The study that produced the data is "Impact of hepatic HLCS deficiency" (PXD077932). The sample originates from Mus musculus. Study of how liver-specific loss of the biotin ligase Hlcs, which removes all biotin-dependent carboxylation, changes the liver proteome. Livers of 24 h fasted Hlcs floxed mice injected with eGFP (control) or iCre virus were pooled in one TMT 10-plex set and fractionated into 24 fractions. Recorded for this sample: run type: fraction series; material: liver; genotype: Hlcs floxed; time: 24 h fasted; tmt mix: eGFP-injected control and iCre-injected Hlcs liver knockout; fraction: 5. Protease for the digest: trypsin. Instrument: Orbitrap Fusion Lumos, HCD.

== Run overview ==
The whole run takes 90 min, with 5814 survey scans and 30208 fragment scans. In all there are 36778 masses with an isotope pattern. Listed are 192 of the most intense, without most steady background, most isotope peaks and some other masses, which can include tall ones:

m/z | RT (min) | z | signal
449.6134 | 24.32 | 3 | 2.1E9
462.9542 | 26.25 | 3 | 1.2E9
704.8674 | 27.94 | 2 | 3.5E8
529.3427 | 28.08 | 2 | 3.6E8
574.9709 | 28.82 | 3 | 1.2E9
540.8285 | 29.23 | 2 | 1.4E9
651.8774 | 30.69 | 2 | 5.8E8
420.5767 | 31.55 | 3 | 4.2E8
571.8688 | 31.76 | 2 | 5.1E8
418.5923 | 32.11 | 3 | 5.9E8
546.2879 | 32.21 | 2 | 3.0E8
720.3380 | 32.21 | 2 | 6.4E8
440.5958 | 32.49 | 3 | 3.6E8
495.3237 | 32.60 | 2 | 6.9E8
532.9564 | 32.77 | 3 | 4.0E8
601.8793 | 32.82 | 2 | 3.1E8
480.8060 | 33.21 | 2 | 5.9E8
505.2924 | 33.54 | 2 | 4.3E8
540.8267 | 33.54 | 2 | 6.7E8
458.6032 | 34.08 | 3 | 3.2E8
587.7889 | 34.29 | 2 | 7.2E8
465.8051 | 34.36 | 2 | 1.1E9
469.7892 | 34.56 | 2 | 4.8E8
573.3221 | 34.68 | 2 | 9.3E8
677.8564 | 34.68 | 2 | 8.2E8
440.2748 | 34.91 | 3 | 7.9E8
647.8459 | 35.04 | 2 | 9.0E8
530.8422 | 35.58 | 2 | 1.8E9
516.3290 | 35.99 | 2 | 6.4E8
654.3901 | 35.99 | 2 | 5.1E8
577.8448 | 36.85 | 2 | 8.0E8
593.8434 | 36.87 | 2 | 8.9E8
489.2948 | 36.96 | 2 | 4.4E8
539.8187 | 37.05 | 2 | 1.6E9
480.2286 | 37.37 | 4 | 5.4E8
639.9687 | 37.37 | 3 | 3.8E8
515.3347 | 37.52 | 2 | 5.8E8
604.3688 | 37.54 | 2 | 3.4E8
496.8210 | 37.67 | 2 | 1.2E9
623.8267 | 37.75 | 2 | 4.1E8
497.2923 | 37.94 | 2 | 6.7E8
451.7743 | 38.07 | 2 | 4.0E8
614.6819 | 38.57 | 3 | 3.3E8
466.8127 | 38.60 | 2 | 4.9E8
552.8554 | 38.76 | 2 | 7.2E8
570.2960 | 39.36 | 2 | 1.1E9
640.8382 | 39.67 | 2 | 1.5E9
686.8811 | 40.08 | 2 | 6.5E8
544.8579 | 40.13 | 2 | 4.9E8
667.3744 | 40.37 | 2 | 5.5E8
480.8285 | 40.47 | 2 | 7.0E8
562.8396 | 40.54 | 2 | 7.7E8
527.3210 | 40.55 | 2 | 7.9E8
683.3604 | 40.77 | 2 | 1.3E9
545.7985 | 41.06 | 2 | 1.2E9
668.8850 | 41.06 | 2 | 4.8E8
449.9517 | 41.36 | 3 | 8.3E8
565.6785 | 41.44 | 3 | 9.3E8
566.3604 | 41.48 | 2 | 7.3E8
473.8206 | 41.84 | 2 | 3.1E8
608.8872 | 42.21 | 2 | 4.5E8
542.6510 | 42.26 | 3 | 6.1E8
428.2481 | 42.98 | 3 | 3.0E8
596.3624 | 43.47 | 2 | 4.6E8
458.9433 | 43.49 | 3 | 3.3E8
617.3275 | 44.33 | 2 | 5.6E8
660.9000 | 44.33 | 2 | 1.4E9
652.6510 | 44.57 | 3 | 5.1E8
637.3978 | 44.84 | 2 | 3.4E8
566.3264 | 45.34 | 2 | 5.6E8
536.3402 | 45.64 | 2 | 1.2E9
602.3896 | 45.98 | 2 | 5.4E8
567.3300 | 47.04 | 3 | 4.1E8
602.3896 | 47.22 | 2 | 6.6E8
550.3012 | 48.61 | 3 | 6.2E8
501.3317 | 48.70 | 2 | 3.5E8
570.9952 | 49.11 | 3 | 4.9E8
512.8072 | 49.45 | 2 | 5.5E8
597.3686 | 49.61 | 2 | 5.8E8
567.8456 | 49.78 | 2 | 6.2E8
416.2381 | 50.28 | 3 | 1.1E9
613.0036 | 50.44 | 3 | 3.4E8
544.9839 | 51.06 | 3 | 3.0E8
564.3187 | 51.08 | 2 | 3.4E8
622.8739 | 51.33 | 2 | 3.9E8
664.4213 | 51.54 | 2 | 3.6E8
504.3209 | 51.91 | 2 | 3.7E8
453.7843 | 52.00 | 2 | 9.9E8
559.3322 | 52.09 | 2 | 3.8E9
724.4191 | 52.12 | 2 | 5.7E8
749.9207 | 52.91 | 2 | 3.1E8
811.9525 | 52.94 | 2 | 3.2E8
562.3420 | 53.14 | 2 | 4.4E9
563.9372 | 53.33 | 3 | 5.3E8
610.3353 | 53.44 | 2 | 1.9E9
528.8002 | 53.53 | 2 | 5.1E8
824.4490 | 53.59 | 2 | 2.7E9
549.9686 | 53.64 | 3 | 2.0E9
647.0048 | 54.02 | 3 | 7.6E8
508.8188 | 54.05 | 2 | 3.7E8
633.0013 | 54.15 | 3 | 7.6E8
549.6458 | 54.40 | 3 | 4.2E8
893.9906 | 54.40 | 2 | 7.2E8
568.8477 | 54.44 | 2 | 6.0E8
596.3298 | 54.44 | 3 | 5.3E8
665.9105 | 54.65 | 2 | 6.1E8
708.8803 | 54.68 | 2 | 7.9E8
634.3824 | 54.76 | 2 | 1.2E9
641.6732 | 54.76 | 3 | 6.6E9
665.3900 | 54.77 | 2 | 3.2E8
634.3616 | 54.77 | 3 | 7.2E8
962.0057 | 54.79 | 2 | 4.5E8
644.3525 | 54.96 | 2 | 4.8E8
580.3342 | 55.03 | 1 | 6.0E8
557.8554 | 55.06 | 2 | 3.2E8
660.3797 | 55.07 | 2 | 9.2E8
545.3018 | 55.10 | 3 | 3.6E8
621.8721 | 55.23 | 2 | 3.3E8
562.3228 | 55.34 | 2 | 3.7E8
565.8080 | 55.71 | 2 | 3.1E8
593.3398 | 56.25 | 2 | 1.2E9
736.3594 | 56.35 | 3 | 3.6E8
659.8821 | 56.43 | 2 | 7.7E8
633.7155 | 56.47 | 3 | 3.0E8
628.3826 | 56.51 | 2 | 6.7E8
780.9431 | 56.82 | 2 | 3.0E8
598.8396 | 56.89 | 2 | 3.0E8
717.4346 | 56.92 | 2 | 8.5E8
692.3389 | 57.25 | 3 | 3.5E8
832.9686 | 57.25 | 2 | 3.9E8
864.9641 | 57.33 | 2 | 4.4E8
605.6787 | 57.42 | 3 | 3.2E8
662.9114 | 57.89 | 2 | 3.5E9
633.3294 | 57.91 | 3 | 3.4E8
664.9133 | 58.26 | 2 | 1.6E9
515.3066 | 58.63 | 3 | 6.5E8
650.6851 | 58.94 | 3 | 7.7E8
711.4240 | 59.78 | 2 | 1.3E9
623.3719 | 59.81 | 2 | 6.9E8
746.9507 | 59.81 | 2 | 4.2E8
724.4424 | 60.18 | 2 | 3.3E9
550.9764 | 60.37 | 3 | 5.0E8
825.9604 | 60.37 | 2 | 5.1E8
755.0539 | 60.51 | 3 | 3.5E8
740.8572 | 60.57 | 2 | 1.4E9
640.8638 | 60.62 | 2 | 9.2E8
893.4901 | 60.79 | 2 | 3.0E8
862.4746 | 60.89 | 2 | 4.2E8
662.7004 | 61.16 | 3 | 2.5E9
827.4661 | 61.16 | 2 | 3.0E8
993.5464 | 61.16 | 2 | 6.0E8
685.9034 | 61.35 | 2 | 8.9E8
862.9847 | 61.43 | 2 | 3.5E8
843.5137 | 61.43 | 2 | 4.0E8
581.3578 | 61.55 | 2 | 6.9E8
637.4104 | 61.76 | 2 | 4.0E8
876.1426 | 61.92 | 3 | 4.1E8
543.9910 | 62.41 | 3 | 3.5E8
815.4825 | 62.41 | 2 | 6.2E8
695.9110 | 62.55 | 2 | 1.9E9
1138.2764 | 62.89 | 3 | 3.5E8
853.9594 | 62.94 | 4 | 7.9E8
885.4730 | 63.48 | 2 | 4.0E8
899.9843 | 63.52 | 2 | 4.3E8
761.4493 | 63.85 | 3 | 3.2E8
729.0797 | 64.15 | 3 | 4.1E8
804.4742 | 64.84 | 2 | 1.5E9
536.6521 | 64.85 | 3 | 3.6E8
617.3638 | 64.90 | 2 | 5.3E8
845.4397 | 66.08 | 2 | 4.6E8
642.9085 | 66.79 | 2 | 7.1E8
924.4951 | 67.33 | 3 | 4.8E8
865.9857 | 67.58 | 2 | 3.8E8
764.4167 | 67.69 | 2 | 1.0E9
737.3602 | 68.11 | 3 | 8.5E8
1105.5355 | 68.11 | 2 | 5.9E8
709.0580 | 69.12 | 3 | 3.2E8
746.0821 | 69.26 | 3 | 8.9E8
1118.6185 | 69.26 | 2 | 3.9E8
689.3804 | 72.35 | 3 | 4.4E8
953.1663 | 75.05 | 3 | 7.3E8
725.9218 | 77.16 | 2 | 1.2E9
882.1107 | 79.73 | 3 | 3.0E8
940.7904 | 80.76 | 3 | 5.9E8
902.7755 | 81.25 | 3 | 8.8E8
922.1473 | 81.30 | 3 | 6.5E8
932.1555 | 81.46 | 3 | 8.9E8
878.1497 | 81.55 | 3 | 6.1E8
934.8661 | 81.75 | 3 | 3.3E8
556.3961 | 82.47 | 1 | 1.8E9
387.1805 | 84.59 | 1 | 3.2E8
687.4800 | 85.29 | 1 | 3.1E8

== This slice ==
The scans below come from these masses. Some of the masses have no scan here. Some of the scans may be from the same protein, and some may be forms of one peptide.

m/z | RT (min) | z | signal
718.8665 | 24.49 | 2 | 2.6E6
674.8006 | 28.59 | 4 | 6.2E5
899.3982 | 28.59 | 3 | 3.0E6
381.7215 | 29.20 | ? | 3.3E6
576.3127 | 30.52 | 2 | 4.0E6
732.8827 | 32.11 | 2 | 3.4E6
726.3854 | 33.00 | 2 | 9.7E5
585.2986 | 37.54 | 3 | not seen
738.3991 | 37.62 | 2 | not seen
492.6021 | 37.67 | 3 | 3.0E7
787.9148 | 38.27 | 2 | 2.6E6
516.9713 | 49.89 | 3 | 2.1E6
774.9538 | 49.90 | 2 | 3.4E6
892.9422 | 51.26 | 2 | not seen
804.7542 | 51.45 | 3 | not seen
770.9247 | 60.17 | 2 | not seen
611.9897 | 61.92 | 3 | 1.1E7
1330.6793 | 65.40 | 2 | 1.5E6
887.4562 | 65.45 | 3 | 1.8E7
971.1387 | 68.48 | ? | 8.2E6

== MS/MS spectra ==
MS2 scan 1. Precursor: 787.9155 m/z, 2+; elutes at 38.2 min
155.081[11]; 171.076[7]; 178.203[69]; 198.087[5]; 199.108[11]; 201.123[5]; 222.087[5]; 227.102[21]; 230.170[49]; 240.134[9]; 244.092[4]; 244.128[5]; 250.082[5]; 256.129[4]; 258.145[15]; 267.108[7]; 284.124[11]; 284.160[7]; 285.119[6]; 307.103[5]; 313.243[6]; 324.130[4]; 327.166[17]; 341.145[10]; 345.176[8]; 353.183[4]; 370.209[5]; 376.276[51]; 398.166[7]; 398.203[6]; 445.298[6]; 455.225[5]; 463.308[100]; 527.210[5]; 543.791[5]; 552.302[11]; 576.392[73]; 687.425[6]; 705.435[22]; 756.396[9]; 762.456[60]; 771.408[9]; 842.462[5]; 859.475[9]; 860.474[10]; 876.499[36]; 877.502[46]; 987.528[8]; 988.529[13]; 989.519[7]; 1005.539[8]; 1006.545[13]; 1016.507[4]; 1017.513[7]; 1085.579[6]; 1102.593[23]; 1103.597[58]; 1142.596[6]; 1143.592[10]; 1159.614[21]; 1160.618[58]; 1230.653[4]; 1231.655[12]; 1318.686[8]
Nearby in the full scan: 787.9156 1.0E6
Leading candidate: SGLSAGPENGELSK[TMT6plex]
Conf.: 0.99
Protein: Signal recognition particle receptor subunit alpha (Srpra, Q9DBG7)
Annotated peaks:
* 155.08 = internal GP
* 199.11 = internal PE-CO
* 201.12 = internal LS
* 227.10 = internal PE
* 230.17 = tag ion
* 240.13 = b3-H2O
* 244.09 = internal EN
* 258.15 = b3
* 284.12 = internal GPE
* 327.17 = b4-H2O
* 341.15 = internal PEN
* 345.18 = b4
* 376.28 = y1
* 398.17 = internal GPEN
* 398.20 = b5-H2O
* 445.30 = y2-H2O
* 455.23 = b6-H2O
* 463.31 = y2
* 527.21 = internal PENGE
* 576.39 = y3
* 687.43 = y4-H2O
* 705.44 = y4
* 762.46 = y5
* 859.48 = y6-NH3
* 876.50 = y6
* 987.53 = y7-H2O
* 1005.54 = y7
* 1102.59 = y8
* 1142.60 = y9-NH3
* 1159.61 = y9
* 1230.65 = y10

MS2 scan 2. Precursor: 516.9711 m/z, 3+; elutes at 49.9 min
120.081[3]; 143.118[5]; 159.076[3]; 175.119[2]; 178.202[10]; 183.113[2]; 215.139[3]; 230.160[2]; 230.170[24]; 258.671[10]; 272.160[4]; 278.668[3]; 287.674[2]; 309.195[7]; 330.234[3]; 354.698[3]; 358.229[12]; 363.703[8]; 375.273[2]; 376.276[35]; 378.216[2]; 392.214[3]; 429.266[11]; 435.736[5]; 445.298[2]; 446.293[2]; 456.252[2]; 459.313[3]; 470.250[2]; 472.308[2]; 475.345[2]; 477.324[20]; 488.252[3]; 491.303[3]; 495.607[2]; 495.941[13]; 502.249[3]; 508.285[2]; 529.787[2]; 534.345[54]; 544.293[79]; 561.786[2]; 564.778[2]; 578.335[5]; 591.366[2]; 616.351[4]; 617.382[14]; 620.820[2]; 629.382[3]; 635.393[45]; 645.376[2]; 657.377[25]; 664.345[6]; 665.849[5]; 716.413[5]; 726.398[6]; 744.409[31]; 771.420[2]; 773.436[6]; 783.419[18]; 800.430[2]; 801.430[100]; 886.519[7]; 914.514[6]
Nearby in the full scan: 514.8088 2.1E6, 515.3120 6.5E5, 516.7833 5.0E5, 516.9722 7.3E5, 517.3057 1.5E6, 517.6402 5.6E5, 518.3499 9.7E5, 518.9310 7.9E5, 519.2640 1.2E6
Leading candidate: [TMT6plex]-QADLSGITGTK[TMT6plex]
Conf.: 0.99
Protein: Serine protease inhibitor A3M (Serpina3m, Q03734) (or a close relative)
Annotated peaks:
* 159.08 = internal TG
* 215.14 = internal IT
* 230.16 = y2-H2O++
* 230.17 = tag ion
* 258.67 = y3-H2O++
* 272.16 = internal GIT
* 309.20 = y4-H2O++
* 330.23 = a1
* 358.23 = b1
* 376.28 = y1
* 429.27 = b2
* 459.31 = y2-H2O
* 477.32 = y2
* 534.35 = y3
* 544.29 = b3
* 617.38 = y4-H2O
* 629.38 = a4
* 635.39 = y4
* 657.38 = b4
* 716.41 = a5
* 726.40 = b5-H2O
* 744.41 = b5
* 773.44 = a6
* 783.42 = b6-H2O
* 801.43 = b6
* 886.52 = a7
* 914.51 = b7

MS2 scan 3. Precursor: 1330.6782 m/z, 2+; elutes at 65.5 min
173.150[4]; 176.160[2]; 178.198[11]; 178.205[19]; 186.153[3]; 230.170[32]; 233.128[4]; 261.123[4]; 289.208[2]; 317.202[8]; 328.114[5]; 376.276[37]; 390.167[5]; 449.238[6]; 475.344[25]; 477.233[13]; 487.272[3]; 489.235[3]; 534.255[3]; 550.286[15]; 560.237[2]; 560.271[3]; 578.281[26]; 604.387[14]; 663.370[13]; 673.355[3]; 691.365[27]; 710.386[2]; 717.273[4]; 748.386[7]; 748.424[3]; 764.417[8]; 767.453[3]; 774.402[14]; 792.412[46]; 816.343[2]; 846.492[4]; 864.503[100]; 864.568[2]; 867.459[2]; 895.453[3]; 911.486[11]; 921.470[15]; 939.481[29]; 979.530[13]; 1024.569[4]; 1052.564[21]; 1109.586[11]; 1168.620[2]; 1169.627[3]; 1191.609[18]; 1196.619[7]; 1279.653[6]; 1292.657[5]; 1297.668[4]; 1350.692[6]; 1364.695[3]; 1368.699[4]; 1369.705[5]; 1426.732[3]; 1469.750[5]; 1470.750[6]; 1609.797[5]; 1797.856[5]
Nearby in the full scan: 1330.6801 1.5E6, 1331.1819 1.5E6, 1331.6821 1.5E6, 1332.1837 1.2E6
Leading candidate: [TMT6plex]-SC[Carbamidomethyl]TLTFLGSTATPDDPYEVK[TMT6plex]
Conf.: 0.99
Protein: N-acyl-aromatic-L-amino acid amidohydrolase (carboxylate-forming) (Acy3, Q91XE4)
Annotated peaks:
* 230.17 = tag ion
* 233.13 = internal PY-CO
* 261.12 = internal PY
* 289.21 = a1
* 317.20 = b1
* 328.11 = internal PDD
* 376.28 = y1
* 390.17 = internal PYE
* 449.24 = a2
* 475.34 = y2
* 477.23 = b2
* 489.24 = internal PYEV
* 550.29 = a3
* 560.27 = b3-H2O
* 578.28 = b3
* 604.39 = y3
* 663.37 = a4
* 673.36 = b4-H2O
* 691.37 = b4
* 717.27 = internal PDDPYE
* 764.42 = a5
* 767.45 = y4
* 774.40 = b5-H2O
* 792.41 = b5
* 846.49 = y5-H2O
* 864.50 = y5
* 911.49 = a6
* 921.47 = b6-H2O
* 939.48 = b6
* 979.53 = y6
* 1024.57 = a7
* 1052.56 = b7
* 1109.59 = b8
* 1168.62 = a9
* 1169.63 = a9 iso1
* 1191.61 = y8
* 1196.62 = b9
* 1279.65 = b10-H2O
* 1292.66 = y9
* 1297.67 = b10
* 1350.69 = b11-H2O
* 1368.70 = b11
* 1369.71 = b11 iso1
* 1469.75 = b12
* 1470.75 = b12 iso1

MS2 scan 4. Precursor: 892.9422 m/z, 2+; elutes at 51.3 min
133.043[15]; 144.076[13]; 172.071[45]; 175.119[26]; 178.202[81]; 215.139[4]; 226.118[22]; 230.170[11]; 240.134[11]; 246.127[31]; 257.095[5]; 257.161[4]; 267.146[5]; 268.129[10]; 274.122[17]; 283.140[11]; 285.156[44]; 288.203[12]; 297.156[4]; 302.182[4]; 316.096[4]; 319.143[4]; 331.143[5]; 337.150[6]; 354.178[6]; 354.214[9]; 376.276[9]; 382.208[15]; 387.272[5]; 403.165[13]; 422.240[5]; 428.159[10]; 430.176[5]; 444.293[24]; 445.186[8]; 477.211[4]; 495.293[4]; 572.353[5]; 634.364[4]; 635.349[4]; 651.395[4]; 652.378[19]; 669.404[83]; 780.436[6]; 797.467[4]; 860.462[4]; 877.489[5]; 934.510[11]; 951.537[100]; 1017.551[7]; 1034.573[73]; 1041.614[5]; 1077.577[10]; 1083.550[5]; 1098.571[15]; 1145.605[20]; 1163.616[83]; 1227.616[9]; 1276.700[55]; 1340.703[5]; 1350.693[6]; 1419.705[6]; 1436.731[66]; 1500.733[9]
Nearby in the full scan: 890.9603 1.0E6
Leading candidate: NGIC[Carbamidomethyl]LEM[Oxidation]GPQPQGVLR
Conf.: 0.99
Protein: N-acyl-aromatic-L-amino acid amidohydrolase (carboxylate-forming) (Acy3, Q91XE4)
Annotated peaks:
* 133.04 = Imm-C(cam)
* 144.08 = a2
* 172.07 = b2
* 175.12 = y1
* 226.12 = internal PQ
* 246.13 = internal IC[Carbamidomethyl]-CO
* 257.16 = a3
* 267.15 = b3-H2O
* 268.13 = b3-NH3
* 274.12 = internal IC[Carbamidomethyl]
* 283.14 = internal GPQ
* 285.16 = b3
* 288.20 = y2
* 331.14 = internal GIC[Carbamidomethyl]
* 354.18 = internal QPQ
* 382.21 = internal PQGV
* 387.27 = y3
* 403.17 = internal C[Carbamidomethyl]LE
* 428.16 = b4-NH3
* 430.18 = internal M[Oxidation]GPQ
* 444.29 = y4
* 445.19 = b4
* 495.29 = internal PQGVL
* 572.35 = y5
* 652.38 = y6-NH3
* 669.40 = y6
* 780.44 = y7-NH3
* 797.47 = y7
* 877.49 = y8-NH3
* 934.51 = y9-NH3
* 951.54 = y9
* 1034.57 = y10-CH4SO
* 1098.57 = y10
* 1163.62 = y11-CH4SO
* 1227.62 = y11
* 1276.70 = y12-CH4SO
* 1340.70 = y12
* 1436.73 = y13-CH4SO
* 1500.73 = y13

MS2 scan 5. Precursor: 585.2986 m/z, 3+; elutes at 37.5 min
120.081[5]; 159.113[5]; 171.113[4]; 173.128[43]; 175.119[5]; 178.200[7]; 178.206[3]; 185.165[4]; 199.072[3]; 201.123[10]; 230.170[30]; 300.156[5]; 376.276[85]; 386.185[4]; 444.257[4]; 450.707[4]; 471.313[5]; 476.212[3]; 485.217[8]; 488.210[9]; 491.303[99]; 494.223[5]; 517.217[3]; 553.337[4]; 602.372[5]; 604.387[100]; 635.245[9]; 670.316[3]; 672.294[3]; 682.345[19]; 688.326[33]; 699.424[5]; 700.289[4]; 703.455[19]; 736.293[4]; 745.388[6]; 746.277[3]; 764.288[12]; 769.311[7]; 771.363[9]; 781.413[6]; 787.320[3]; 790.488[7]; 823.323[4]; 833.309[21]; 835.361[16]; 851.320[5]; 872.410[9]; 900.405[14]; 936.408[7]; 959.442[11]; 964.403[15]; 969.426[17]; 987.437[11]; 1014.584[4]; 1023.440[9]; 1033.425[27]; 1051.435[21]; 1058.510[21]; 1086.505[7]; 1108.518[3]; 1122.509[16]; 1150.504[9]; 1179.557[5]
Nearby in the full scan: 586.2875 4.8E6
Leading candidate: SLSREDM[Oxidation]ESVLDK[TMT6plex]
Conf.: 0.99
Protein: Signal recognition particle receptor subunit alpha (Srpra, Q9DBG7)
Annotated peaks:
* 173.13 = a2
* 201.12 = b2
* 230.17 = tag ion
* 376.28 = y1
* 444.26 = b4
* 488.21 = internal SRED
* 491.30 = y2
* 517.22 = b9-H2O++
* 604.39 = y3
* 670.32 = b6-H2O
* 688.33 = b6
* 703.46 = y4
* 771.36 = b7-CH4SO
* 790.49 = y5
* 835.36 = b7
* 900.41 = b8-CH4SO
* 936.41 = a8
* 964.40 = b8
* 987.44 = b9-CH4SO
* 1023.44 = a9
* 1033.43 = b9-H2O
* 1051.44 = b9
* 1086.51 = b10-CH4SO
* 1122.51 = a10
* 1150.50 = b10

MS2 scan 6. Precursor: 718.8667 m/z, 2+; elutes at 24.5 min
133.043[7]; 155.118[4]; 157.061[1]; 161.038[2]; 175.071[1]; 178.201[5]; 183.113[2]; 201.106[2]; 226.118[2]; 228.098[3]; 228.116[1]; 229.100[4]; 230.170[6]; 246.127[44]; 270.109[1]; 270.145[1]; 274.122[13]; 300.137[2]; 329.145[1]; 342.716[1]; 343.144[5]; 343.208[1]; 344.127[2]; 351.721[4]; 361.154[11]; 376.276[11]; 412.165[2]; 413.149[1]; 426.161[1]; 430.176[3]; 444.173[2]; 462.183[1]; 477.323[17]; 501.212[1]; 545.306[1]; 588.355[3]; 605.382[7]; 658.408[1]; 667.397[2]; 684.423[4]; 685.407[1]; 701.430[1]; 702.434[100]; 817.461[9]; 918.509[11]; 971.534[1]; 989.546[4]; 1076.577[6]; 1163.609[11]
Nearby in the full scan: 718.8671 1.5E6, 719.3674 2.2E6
Leading candidate: C[Carbamidomethyl]LSSATDPQTK[TMT6plex]
Conf.: 0.99
Protein: Protein transport protein Sec31A (Sec31a, Q3UPL0)
Annotated peaks:
* 133.04 = a1
* 157.06 = internal SS-H2O
* 175.07 = internal SS
* 226.12 = internal PQ
* 230.17 = tag ion
* 246.13 = a2
* 274.12 = b2
* 343.14 = b3-H2O
* 361.15 = b3
* 376.28 = y1
* 430.18 = b4-H2O
* 477.32 = y2
* 501.21 = b5-H2O
* 588.36 = y3-NH3
* 605.38 = y3
* 684.42 = y4-H2O
* 685.41 = y4-NH3
* 702.43 = y4
* 817.46 = y5
* 918.51 = y6
* 971.53 = y7-H2O
* 989.55 = y7
* 1076.58 = y8
* 1163.61 = y9

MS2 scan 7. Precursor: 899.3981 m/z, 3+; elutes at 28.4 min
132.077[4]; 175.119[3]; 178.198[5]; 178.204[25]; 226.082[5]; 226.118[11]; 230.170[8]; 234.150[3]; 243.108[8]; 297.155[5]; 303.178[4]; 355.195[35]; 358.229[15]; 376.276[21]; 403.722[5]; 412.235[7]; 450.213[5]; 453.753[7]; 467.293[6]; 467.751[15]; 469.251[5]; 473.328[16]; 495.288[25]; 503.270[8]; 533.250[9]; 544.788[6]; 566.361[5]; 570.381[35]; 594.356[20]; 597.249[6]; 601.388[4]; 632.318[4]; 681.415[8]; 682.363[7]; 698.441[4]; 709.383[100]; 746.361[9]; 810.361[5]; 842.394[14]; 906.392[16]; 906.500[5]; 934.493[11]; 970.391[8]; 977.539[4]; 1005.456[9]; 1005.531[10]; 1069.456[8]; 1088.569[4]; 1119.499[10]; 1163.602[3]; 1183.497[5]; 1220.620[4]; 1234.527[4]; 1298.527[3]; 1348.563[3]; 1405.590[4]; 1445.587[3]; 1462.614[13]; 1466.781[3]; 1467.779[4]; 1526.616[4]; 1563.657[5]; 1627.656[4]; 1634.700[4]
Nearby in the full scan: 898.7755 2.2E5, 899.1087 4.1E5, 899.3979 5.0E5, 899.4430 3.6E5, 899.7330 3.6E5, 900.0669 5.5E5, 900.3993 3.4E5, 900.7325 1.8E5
Leading candidate: [TMT6plex]-QHVDPQATGGNDNYC[Carbamidomethyl]NVM[Oxidation]M[Oxidation]QR
Conf.: 0.99
Protein: Ribonuclease 4 (Rnase4, Q9JJH1)
Annotated peaks:
* 175.12 = y1
* 226.12 = internal PQ
* 230.17 = tag ion
* 297.16 = internal PQA
* 303.18 = y2
* 355.20 = b4++
* 358.23 = b1
* 403.72 = b5++
* 450.21 = y3
* 467.29 = a2
* 467.75 = b6++
* 495.29 = b2
* 503.27 = b7++
* 533.25 = y4-CH4SO
* 544.79 = b8-H2O++
* 566.36 = a3
* 594.36 = b3
* 597.25 = y4
* 632.32 = y5-CH4SO
* 709.38 = b4
* 746.36 = y6-CH4SO
* 810.36 = y6
* 906.39 = y7-CH4SO
* 906.50 = a6
* 934.49 = b6
* 970.39 = y7
* 977.54 = a7
* 1005.53 = b7
* 1069.46 = y8-CH4SO
* 1088.57 = b8-H2O
* 1163.60 = b9
* 1183.50 = y9-CH4SO
* 1220.62 = b10
* 1298.53 = y10-CH4SO
* 1526.62 = y13-CH4SO
* 1627.66 = y14-CH4SO

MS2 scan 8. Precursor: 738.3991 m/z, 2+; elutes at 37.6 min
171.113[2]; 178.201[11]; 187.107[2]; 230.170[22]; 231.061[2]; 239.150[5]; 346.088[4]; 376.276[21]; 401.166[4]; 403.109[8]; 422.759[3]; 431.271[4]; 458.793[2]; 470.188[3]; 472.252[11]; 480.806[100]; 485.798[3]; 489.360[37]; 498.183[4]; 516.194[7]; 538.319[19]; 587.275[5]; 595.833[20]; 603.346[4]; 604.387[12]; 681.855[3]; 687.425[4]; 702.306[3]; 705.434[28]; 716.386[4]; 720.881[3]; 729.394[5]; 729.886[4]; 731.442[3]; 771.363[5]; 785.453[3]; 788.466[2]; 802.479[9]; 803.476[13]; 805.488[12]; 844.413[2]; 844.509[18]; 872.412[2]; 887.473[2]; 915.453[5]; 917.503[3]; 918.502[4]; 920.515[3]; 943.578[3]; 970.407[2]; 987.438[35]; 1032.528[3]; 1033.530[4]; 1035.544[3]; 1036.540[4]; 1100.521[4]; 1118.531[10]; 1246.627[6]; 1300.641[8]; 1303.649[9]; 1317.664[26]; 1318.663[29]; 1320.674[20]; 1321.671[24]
Leading candidate: LGDDDVRTDLK[TMT6plex]
Conf.: 0.99
Protein: Caprin-1 (Caprin1, Q60865)
Annotated peaks:
* 171.11 = b2
* 230.17 = tag ion
* 231.06 = internal DD
* 346.09 = internal DDD
* 376.28 = y1
* 401.17 = b4
* 403.11 = internal GDDD
* 422.76 = y5-NH3++
* 431.27 = y5++
* 472.25 = internal DVRT
* 480.81 = y6++
* 489.36 = y2
* 498.18 = b5-H2O
* 516.19 = b5
* 538.32 = y7++
* 595.83 = y8++
* 604.39 = y3
* 681.86 = y10++
* 687.43 = y4-H2O
* 705.43 = y4
* 729.39 = precursor-H2O++
* 729.89 = precursor-NH3++
* 771.36 = b7
* 844.41 = a8
* 844.51 = y5-NH3
* 872.41 = b8
* 943.58 = y6-NH3
* 970.41 = b9-NH3
* 987.44 = b9
* 1100.52 = b10

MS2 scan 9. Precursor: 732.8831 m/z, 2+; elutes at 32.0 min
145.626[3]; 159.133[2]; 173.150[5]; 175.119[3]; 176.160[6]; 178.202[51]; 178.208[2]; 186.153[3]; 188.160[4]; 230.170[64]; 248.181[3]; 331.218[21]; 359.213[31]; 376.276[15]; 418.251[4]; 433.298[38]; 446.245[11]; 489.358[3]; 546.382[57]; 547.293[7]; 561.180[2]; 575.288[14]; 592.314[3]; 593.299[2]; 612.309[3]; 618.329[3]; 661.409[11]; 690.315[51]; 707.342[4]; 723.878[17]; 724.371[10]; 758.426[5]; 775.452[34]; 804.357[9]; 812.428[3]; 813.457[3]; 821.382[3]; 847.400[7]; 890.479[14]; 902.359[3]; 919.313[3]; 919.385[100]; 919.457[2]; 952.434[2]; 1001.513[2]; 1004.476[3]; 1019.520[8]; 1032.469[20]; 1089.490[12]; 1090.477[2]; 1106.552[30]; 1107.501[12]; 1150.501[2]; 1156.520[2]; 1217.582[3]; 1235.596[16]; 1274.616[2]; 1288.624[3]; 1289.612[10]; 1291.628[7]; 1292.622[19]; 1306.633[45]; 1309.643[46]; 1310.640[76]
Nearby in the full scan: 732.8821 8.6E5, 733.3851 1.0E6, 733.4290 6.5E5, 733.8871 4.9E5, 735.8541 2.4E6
Leading candidate: [TMT6plex]-ESEDNDLGK[TMT6plex]
Conf.: 0.99
Protein: 17S U2 SnRNP complex component HTATSF1 (Htatsf1, Q8BGC0)
Annotated peaks:
* 230.17 = tag ion
* 331.22 = a1
* 359.21 = b1
* 376.28 = y1
* 418.25 = a2
* 433.30 = y2
* 446.25 = b2
* 546.38 = y3
* 547.29 = a3
* 575.29 = b3
* 661.41 = y4
* 690.32 = b4
* 723.88 = precursor-H2O++
* 724.37 = precursor-NH3++
* 758.43 = y5-NH3
* 775.45 = y5
* 804.36 = b5
* 890.48 = y6
* 902.36 = b6-NH3
* 919.39 = b6
* 1001.51 = y7-H2O
* 1004.48 = a7
* 1019.52 = y7
* 1032.47 = b7
* 1089.49 = b8
* 1106.55 = y8

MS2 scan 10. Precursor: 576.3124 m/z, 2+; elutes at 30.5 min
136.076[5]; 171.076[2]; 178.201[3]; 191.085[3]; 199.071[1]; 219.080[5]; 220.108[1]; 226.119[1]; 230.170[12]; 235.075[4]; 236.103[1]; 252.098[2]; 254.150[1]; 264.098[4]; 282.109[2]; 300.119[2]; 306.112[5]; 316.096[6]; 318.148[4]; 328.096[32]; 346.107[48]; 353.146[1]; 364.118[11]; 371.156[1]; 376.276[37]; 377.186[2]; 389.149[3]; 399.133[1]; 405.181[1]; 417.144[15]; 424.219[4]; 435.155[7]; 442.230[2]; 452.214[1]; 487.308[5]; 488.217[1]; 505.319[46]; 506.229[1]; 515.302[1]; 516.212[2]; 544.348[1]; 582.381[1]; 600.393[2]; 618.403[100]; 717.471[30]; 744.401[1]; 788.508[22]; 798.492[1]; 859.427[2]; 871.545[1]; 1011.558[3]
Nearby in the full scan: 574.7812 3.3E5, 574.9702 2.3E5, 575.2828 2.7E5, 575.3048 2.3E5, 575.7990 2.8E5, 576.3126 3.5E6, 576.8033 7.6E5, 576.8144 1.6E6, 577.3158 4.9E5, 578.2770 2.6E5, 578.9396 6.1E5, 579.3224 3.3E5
Leading candidate: ESM[Oxidation]AVLEK[TMT6plex]
Conf.: 0.99
Protein: Calcium-binding protein 39 (Cab39, Q06138)
Annotated peaks:
* 191.09 = internal M[Oxidation]A-CO
* 199.07 = b2-H2O
* 219.08 = internal M[Oxidation]A
* 230.17 = tag ion
* 235.08 = internal SM[Oxidation]
* 300.12 = b3-CH4SO
* 306.11 = internal SM[Oxidation]A
* 318.15 = internal M[Oxidation]AV
* 346.11 = b3-H2O
* 364.12 = b3
* 371.16 = b4-CH4SO
* 376.28 = y1
* 405.18 = internal SM[Oxidation]AV
* 417.14 = b4-H2O
* 435.16 = b4
* 487.31 = y2-H2O
* 505.32 = y2
* 516.21 = b5-H2O
* 600.39 = y3-H2O
* 618.40 = y3
* 717.47 = y4
* 788.51 = y5
* 871.55 = y6-CH4SO

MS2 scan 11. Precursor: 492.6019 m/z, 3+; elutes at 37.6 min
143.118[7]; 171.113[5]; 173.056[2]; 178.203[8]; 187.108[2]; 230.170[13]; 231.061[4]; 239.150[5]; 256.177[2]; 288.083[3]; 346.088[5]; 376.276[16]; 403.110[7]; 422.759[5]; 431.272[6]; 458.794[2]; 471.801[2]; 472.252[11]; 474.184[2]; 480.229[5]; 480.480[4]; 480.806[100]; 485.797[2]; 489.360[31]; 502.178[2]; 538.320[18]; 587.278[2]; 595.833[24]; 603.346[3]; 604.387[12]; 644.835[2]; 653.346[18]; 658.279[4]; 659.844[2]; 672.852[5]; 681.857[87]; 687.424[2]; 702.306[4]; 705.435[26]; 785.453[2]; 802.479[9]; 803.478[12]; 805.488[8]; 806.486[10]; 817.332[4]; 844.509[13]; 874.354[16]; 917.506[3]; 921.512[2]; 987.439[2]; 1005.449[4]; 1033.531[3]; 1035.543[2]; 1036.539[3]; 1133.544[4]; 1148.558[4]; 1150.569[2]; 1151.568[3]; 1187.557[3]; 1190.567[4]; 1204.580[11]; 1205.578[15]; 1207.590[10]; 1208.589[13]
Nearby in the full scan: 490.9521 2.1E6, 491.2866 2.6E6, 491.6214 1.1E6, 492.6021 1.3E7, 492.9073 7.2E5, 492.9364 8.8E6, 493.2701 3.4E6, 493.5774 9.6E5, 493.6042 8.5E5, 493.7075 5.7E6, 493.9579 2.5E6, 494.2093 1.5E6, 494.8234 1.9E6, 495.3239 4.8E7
Same neutral mass as scan 8, in a different charge state and at about the same time. Shared peaks include that scan's y2, y3, y4, y5++, y6++, y7++, y8++ and y10++.
Leading candidate: LGDDDVRTDLK[TMT6plex]
Conf.: 0.99
Protein: Caprin-1 (Caprin1, Q60865)
Annotated peaks:
* 143.12 = a2
* 171.11 = b2
* 173.06 = internal GD
* 230.17 = tag ion
* 231.06 = internal DD
* 256.18 = internal VR
* 288.08 = internal GDD
* 346.09 = internal DDD
* 376.28 = y1
* 403.11 = internal GDDD
* 422.76 = y5-NH3++
* 431.27 = y5++
* 471.80 = y6-H2O++
* 472.25 = internal DVRT
* 480.81 = y6++
* 489.36 = y2
* 538.32 = y7++
* 595.83 = y8++
* 604.39 = y3
* 644.84 = y9-NH3++
* 653.35 = y9++
* 672.85 = y10-H2O++
* 681.86 = y10++
* 687.42 = y4-H2O
* 705.44 = y4
* 844.51 = y5-NH3
* 987.44 = b9

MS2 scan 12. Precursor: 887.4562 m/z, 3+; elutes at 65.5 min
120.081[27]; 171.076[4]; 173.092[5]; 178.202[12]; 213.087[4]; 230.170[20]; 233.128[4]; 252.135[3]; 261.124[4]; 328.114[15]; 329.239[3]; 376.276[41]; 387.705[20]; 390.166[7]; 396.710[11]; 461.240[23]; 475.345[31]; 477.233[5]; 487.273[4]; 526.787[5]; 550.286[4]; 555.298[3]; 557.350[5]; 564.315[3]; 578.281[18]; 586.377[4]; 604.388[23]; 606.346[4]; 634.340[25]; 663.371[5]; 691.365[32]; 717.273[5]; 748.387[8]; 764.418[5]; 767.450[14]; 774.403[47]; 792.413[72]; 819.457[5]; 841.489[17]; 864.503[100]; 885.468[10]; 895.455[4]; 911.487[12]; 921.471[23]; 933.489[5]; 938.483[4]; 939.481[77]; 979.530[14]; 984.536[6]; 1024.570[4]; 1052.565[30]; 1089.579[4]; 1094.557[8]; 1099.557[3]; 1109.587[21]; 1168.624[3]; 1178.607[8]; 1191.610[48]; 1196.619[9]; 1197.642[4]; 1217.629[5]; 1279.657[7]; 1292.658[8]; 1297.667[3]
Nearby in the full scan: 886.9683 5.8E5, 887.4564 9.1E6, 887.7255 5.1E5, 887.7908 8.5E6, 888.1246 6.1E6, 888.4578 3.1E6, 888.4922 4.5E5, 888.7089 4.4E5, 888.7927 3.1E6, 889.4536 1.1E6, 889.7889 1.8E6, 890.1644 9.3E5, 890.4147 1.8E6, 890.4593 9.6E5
Same neutral mass as scan 3, at another charge and at about the same time. Recurring here: that scan's y1, y2, y3, y4, y5, y6, y8 and y9.
Leading candidate: [TMT6plex]-SC[Carbamidomethyl]TLTFLGSTATPDDPYEVK[TMT6plex]
Conf.: 0.99
Protein: N-acyl-aromatic-L-amino acid amidohydrolase (carboxylate-forming) (Acy3, Q91XE4)
Annotated peaks:
* 120.08 = Imm-F
* 173.09 = internal TA
* 213.09 = internal PD
* 230.17 = tag ion
* 233.13 = internal PY-CO
* 261.12 = internal PY
* 328.11 = internal PDD
* 376.28 = y1
* 390.17 = internal PYE
* 475.35 = y2
* 477.23 = b2
* 550.29 = a3
* 578.28 = b3
* 586.38 = y3-H2O
* 604.39 = y3
* 663.37 = a4
* 691.37 = b4
* 717.27 = internal PDDPYE
* 764.42 = a5
* 767.45 = y4
* 774.40 = b5-H2O
* 792.41 = b5
* 864.50 = y5
* 911.49 = a6
* 921.47 = b6-H2O
* 939.48 = b6
* 979.53 = y6
* 1024.57 = a7
* 1052.57 = b7
* 1094.56 = y7
* 1109.59 = b8
* 1168.62 = a9
* 1178.61 = b9-H2O
* 1191.61 = y8
* 1196.62 = b9
* 1279.66 = b10-H2O
* 1292.66 = y9
* 1297.67 = b10

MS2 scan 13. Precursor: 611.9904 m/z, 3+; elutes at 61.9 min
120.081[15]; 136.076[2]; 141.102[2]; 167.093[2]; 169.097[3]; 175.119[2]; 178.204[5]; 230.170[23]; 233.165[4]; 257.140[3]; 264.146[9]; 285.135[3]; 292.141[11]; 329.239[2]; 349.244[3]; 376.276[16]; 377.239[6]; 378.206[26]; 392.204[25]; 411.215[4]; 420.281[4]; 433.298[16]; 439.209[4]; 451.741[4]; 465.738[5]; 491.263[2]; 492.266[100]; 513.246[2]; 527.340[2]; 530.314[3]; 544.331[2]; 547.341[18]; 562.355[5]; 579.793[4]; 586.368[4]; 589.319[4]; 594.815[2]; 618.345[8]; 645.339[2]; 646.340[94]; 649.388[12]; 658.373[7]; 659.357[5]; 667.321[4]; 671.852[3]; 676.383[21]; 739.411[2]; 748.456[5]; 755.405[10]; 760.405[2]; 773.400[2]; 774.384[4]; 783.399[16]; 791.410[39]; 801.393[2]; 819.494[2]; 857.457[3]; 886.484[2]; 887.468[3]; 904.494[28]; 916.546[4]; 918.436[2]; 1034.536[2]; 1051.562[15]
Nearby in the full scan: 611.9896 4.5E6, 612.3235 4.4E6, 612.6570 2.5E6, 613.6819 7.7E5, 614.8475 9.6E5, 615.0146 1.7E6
Leading candidate: [TMT6plex]-FDPGHFLDENGK[TMT6plex]
Conf.: 0.99
Protein: Cytochrome P450 2C54 (Cyp2c54, Q6XVG2) (or a close relative)
Annotated peaks:
* 120.08 = Imm-F
* 230.17 = tag ion
* 257.14 = internal HF-CO
* 285.14 = internal HF
* 292.14 = internal PGH
* 349.24 = a1
* 376.28 = y1
* 377.24 = b1
* 392.20 = b5++
* 433.30 = y2
* 439.21 = internal PGHF
* 465.74 = b6++
* 492.27 = b2
* 513.25 = internal HFLD
* 530.31 = y3-NH3
* 547.34 = y3
* 579.79 = b8++
* 589.32 = b3
* 594.82 = y8++
* 618.35 = a4
* 646.34 = b4
* 658.37 = y4-H2O
* 659.36 = y4-NH3
* 667.32 = internal PGHFLD
* 671.85 = y10++
* 676.38 = y4
* 755.41 = a5
* 773.40 = y5-H2O
* 774.38 = y5-NH3
* 783.40 = b5
* 791.41 = y5
* 886.48 = y6-H2O
* 887.47 = y6-NH3
* 904.49 = y6
* 1034.54 = y7-NH3
* 1051.56 = y7

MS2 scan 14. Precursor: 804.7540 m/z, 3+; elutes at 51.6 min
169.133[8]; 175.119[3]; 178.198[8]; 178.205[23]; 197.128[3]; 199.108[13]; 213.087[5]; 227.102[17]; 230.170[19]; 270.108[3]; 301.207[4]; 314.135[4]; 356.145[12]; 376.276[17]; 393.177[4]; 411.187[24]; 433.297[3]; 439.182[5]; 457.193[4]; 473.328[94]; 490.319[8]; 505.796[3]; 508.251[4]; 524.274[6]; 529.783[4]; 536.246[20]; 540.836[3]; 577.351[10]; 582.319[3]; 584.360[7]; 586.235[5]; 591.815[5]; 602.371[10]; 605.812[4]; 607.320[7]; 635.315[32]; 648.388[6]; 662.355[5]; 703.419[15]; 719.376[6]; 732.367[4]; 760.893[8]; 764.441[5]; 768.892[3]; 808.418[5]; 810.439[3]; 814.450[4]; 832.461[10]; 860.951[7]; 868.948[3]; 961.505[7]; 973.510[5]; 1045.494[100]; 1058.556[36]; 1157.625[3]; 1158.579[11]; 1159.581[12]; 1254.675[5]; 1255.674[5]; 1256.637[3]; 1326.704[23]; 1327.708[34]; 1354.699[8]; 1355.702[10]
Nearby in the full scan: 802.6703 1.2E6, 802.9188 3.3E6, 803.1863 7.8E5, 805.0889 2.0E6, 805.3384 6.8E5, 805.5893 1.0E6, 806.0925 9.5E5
Leading candidate: YRSEVPPTDIPVPEETEPK[TMT6plex]
Conf.: 0.99
Protein: Glucosidase 2 subunit beta (Prkcsh, O08795)
Annotated peaks:
* 169.13 = internal VP-CO
* 197.13 = internal VP
* 199.11 = internal PT
* 227.10 = internal PE
* 230.17 = tag ion
* 314.14 = internal PTD
* 356.15 = internal PEE
* 376.28 = y1
* 411.19 = internal PPTD
* 457.19 = internal PEET
* 473.33 = y2
* 508.25 = a4
* 524.27 = internal PPTDI
* 529.78 = y7++
* 536.25 = b4
* 584.36 = y3-H2O
* 586.24 = internal PEETE
* 602.37 = y3
* 607.32 = a5
* 635.32 = b5
* 703.42 = y4
* 732.37 = b6
* 814.45 = y5-H2O
* 832.46 = y5
* 961.51 = y6
* 1045.49 = b9
* 1058.56 = y7
* 1157.63 = y8
* 1158.58 = b10
* 1159.58 = b10 iso1
* 1254.68 = y9
* 1255.67 = y9 iso1
* 1326.70 = a12
* 1327.71 = a12 iso1
* 1354.70 = b12
* 1355.70 = b12 iso1

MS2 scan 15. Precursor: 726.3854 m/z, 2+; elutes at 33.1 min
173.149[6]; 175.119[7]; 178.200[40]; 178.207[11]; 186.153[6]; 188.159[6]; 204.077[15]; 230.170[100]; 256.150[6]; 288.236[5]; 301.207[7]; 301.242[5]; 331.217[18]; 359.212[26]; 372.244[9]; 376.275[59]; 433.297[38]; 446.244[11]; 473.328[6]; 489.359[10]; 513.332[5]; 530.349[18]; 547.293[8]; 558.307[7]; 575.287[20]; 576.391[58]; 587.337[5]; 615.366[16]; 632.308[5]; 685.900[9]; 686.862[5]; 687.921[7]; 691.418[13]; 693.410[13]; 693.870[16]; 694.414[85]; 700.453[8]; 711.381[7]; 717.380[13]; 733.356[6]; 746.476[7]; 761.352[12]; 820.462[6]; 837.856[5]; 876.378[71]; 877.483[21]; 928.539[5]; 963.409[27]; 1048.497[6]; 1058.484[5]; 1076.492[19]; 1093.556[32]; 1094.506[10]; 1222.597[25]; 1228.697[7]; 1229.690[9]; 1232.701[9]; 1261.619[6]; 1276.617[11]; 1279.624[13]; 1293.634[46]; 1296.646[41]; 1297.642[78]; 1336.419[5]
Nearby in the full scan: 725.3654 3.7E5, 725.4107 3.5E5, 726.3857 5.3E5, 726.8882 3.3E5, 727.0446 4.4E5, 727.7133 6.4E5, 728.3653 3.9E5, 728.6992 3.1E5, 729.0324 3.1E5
Leading candidate: [TMT6plex]-ESEGEDSLK[TMT6plex]
Conf.: 0.99
Protein: 17S U2 SnRNP complex component HTATSF1 (Htatsf1, Q8BGC0)
Annotated peaks:
* 230.17 = tag ion
* 331.22 = a1
* 359.21 = b1
* 376.28 = y1
* 446.24 = b2
* 489.36 = y2
* 575.29 = b3
* 576.39 = y3
* 632.31 = b4
* 691.42 = y4
* 717.38 = precursor-H2O++
* 733.36 = a5
* 761.35 = b5
* 820.46 = y5
* 876.38 = b6
* 877.48 = y6
* 963.41 = b7
* 1048.50 = a8
* 1058.48 = b8-H2O
* 1076.49 = b8
* 1093.56 = y8

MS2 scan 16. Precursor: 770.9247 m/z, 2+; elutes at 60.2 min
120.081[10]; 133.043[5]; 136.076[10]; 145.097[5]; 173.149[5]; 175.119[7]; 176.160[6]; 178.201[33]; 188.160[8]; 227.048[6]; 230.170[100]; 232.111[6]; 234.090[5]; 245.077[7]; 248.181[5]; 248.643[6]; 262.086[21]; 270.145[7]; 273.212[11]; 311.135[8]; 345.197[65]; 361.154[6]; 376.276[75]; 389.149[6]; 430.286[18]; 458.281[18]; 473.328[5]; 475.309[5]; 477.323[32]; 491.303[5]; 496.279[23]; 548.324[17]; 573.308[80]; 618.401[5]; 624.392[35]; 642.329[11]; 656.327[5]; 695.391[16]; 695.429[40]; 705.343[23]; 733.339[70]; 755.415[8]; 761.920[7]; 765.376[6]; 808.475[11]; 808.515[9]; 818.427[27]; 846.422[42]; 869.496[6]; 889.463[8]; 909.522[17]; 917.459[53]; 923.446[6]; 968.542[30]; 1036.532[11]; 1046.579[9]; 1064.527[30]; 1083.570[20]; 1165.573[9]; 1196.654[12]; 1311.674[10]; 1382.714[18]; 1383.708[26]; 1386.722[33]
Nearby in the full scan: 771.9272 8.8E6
Leading candidate: [TMT6plex]-DIDC[Carbamidomethyl]IAFTK[TMT6plex]
Conf.: 0.99
Protein: tRNA N6-adenosine threonylcarbamoyltransferase (Osgep, Q8BWU5)
Annotated peaks:
* 120.08 = Imm-F
* 133.04 = Imm-C(cam)
* 230.17 = tag ion
* 345.20 = b1
* 376.28 = y1
* 389.15 = internal IDC[Carbamidomethyl]
* 430.29 = a2
* 458.28 = b2
* 477.32 = y2
* 573.31 = b3
* 624.39 = y3
* 695.43 = y4
* 705.34 = a4
* 733.34 = b4
* 761.92 = precursor-H2O++
* 808.52 = y5
* 818.43 = a5
* 846.42 = b5
* 889.46 = a6
* 917.46 = b6
* 968.54 = y6
* 1036.53 = a7
* 1064.53 = b7
* 1083.57 = y7
* 1165.57 = b8
* 1196.65 = y8

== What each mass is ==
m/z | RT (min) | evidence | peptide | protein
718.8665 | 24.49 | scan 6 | C[Carbamidomethyl]LSSATDPQTK[TMT6plex] | Sec31a
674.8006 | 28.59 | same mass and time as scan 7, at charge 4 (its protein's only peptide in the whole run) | [TMT6plex]-QHVDPQATGGNDNYC[Carbamidomethyl]NVM[Oxidation]M[Oxidation]QR | Rnase4 (rests on one peptide)
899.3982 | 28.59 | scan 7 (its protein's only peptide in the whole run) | [TMT6plex]-QHVDPQATGGNDNYC[Carbamidomethyl]NVM[Oxidation]M[Oxidation]QR | Rnase4 (rests on one peptide)
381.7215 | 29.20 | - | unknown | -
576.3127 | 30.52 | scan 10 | ESM[Oxidation]AVLEK[TMT6plex] | Cab39
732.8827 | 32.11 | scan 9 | [TMT6plex]-ESEDNDLGK[TMT6plex] | Htatsf1
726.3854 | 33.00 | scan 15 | [TMT6plex]-ESEGEDSLK[TMT6plex] | Htatsf1
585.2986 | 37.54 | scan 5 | SLSREDM[Oxidation]ESVLDK[TMT6plex] | Srpra
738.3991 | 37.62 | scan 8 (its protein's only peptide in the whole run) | LGDDDVRTDLK[TMT6plex] | Caprin1 (rests on one peptide)
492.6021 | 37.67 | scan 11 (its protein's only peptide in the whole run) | LGDDDVRTDLK[TMT6plex] | Caprin1 (rests on one peptide)
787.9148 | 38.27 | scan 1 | SGLSAGPENGELSK[TMT6plex] | Srpra
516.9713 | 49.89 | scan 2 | [TMT6plex]-QADLSGITGTK[TMT6plex] | Serpina3m (or a close relative)
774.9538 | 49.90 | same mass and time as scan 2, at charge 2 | [TMT6plex]-QADLSGITGTK[TMT6plex] | Serpina3m (or a close relative)
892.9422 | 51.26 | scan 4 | NGIC[Carbamidomethyl]LEM[Oxidation]GPQPQGVLR | Acy3
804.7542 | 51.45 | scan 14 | YRSEVPPTDIPVPEETEPK[TMT6plex] | Prkcsh
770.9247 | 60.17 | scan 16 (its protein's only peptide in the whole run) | [TMT6plex]-DIDC[Carbamidomethyl]IAFTK[TMT6plex] | Osgep (rests on one peptide)
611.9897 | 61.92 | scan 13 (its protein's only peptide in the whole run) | [TMT6plex]-FDPGHFLDENGK[TMT6plex] | Cyp2c54 (or a close relative) (rests on one peptide)
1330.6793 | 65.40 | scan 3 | [TMT6plex]-SC[Carbamidomethyl]TLTFLGSTATPDDPYEVK[TMT6plex] | Acy3
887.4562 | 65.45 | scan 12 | [TMT6plex]-SC[Carbamidomethyl]TLTFLGSTATPDDPYEVK[TMT6plex] | Acy3
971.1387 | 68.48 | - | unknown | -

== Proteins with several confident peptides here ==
- Scans 1 and 5: 2 peptides of Signal recognition particle receptor subunit alpha (Srpra, Q9DBG7). These scans cover residues 192-205 and 330-342 of its 636 residues.
- Scans 3, 4 and 12: 2 peptides of N-acyl-aromatic-L-amino acid amidohydrolase (carboxylate-forming) (Acy3, Q91XE4). These scans cover residues 72-91 and 172-187 of its 318 residues.
- Scans 9 and 15: 2 peptides of 17S U2 SnRNP complex component HTATSF1 (Htatsf1, Q8BGC0). These scans cover residues 518-535 of its 757 residues.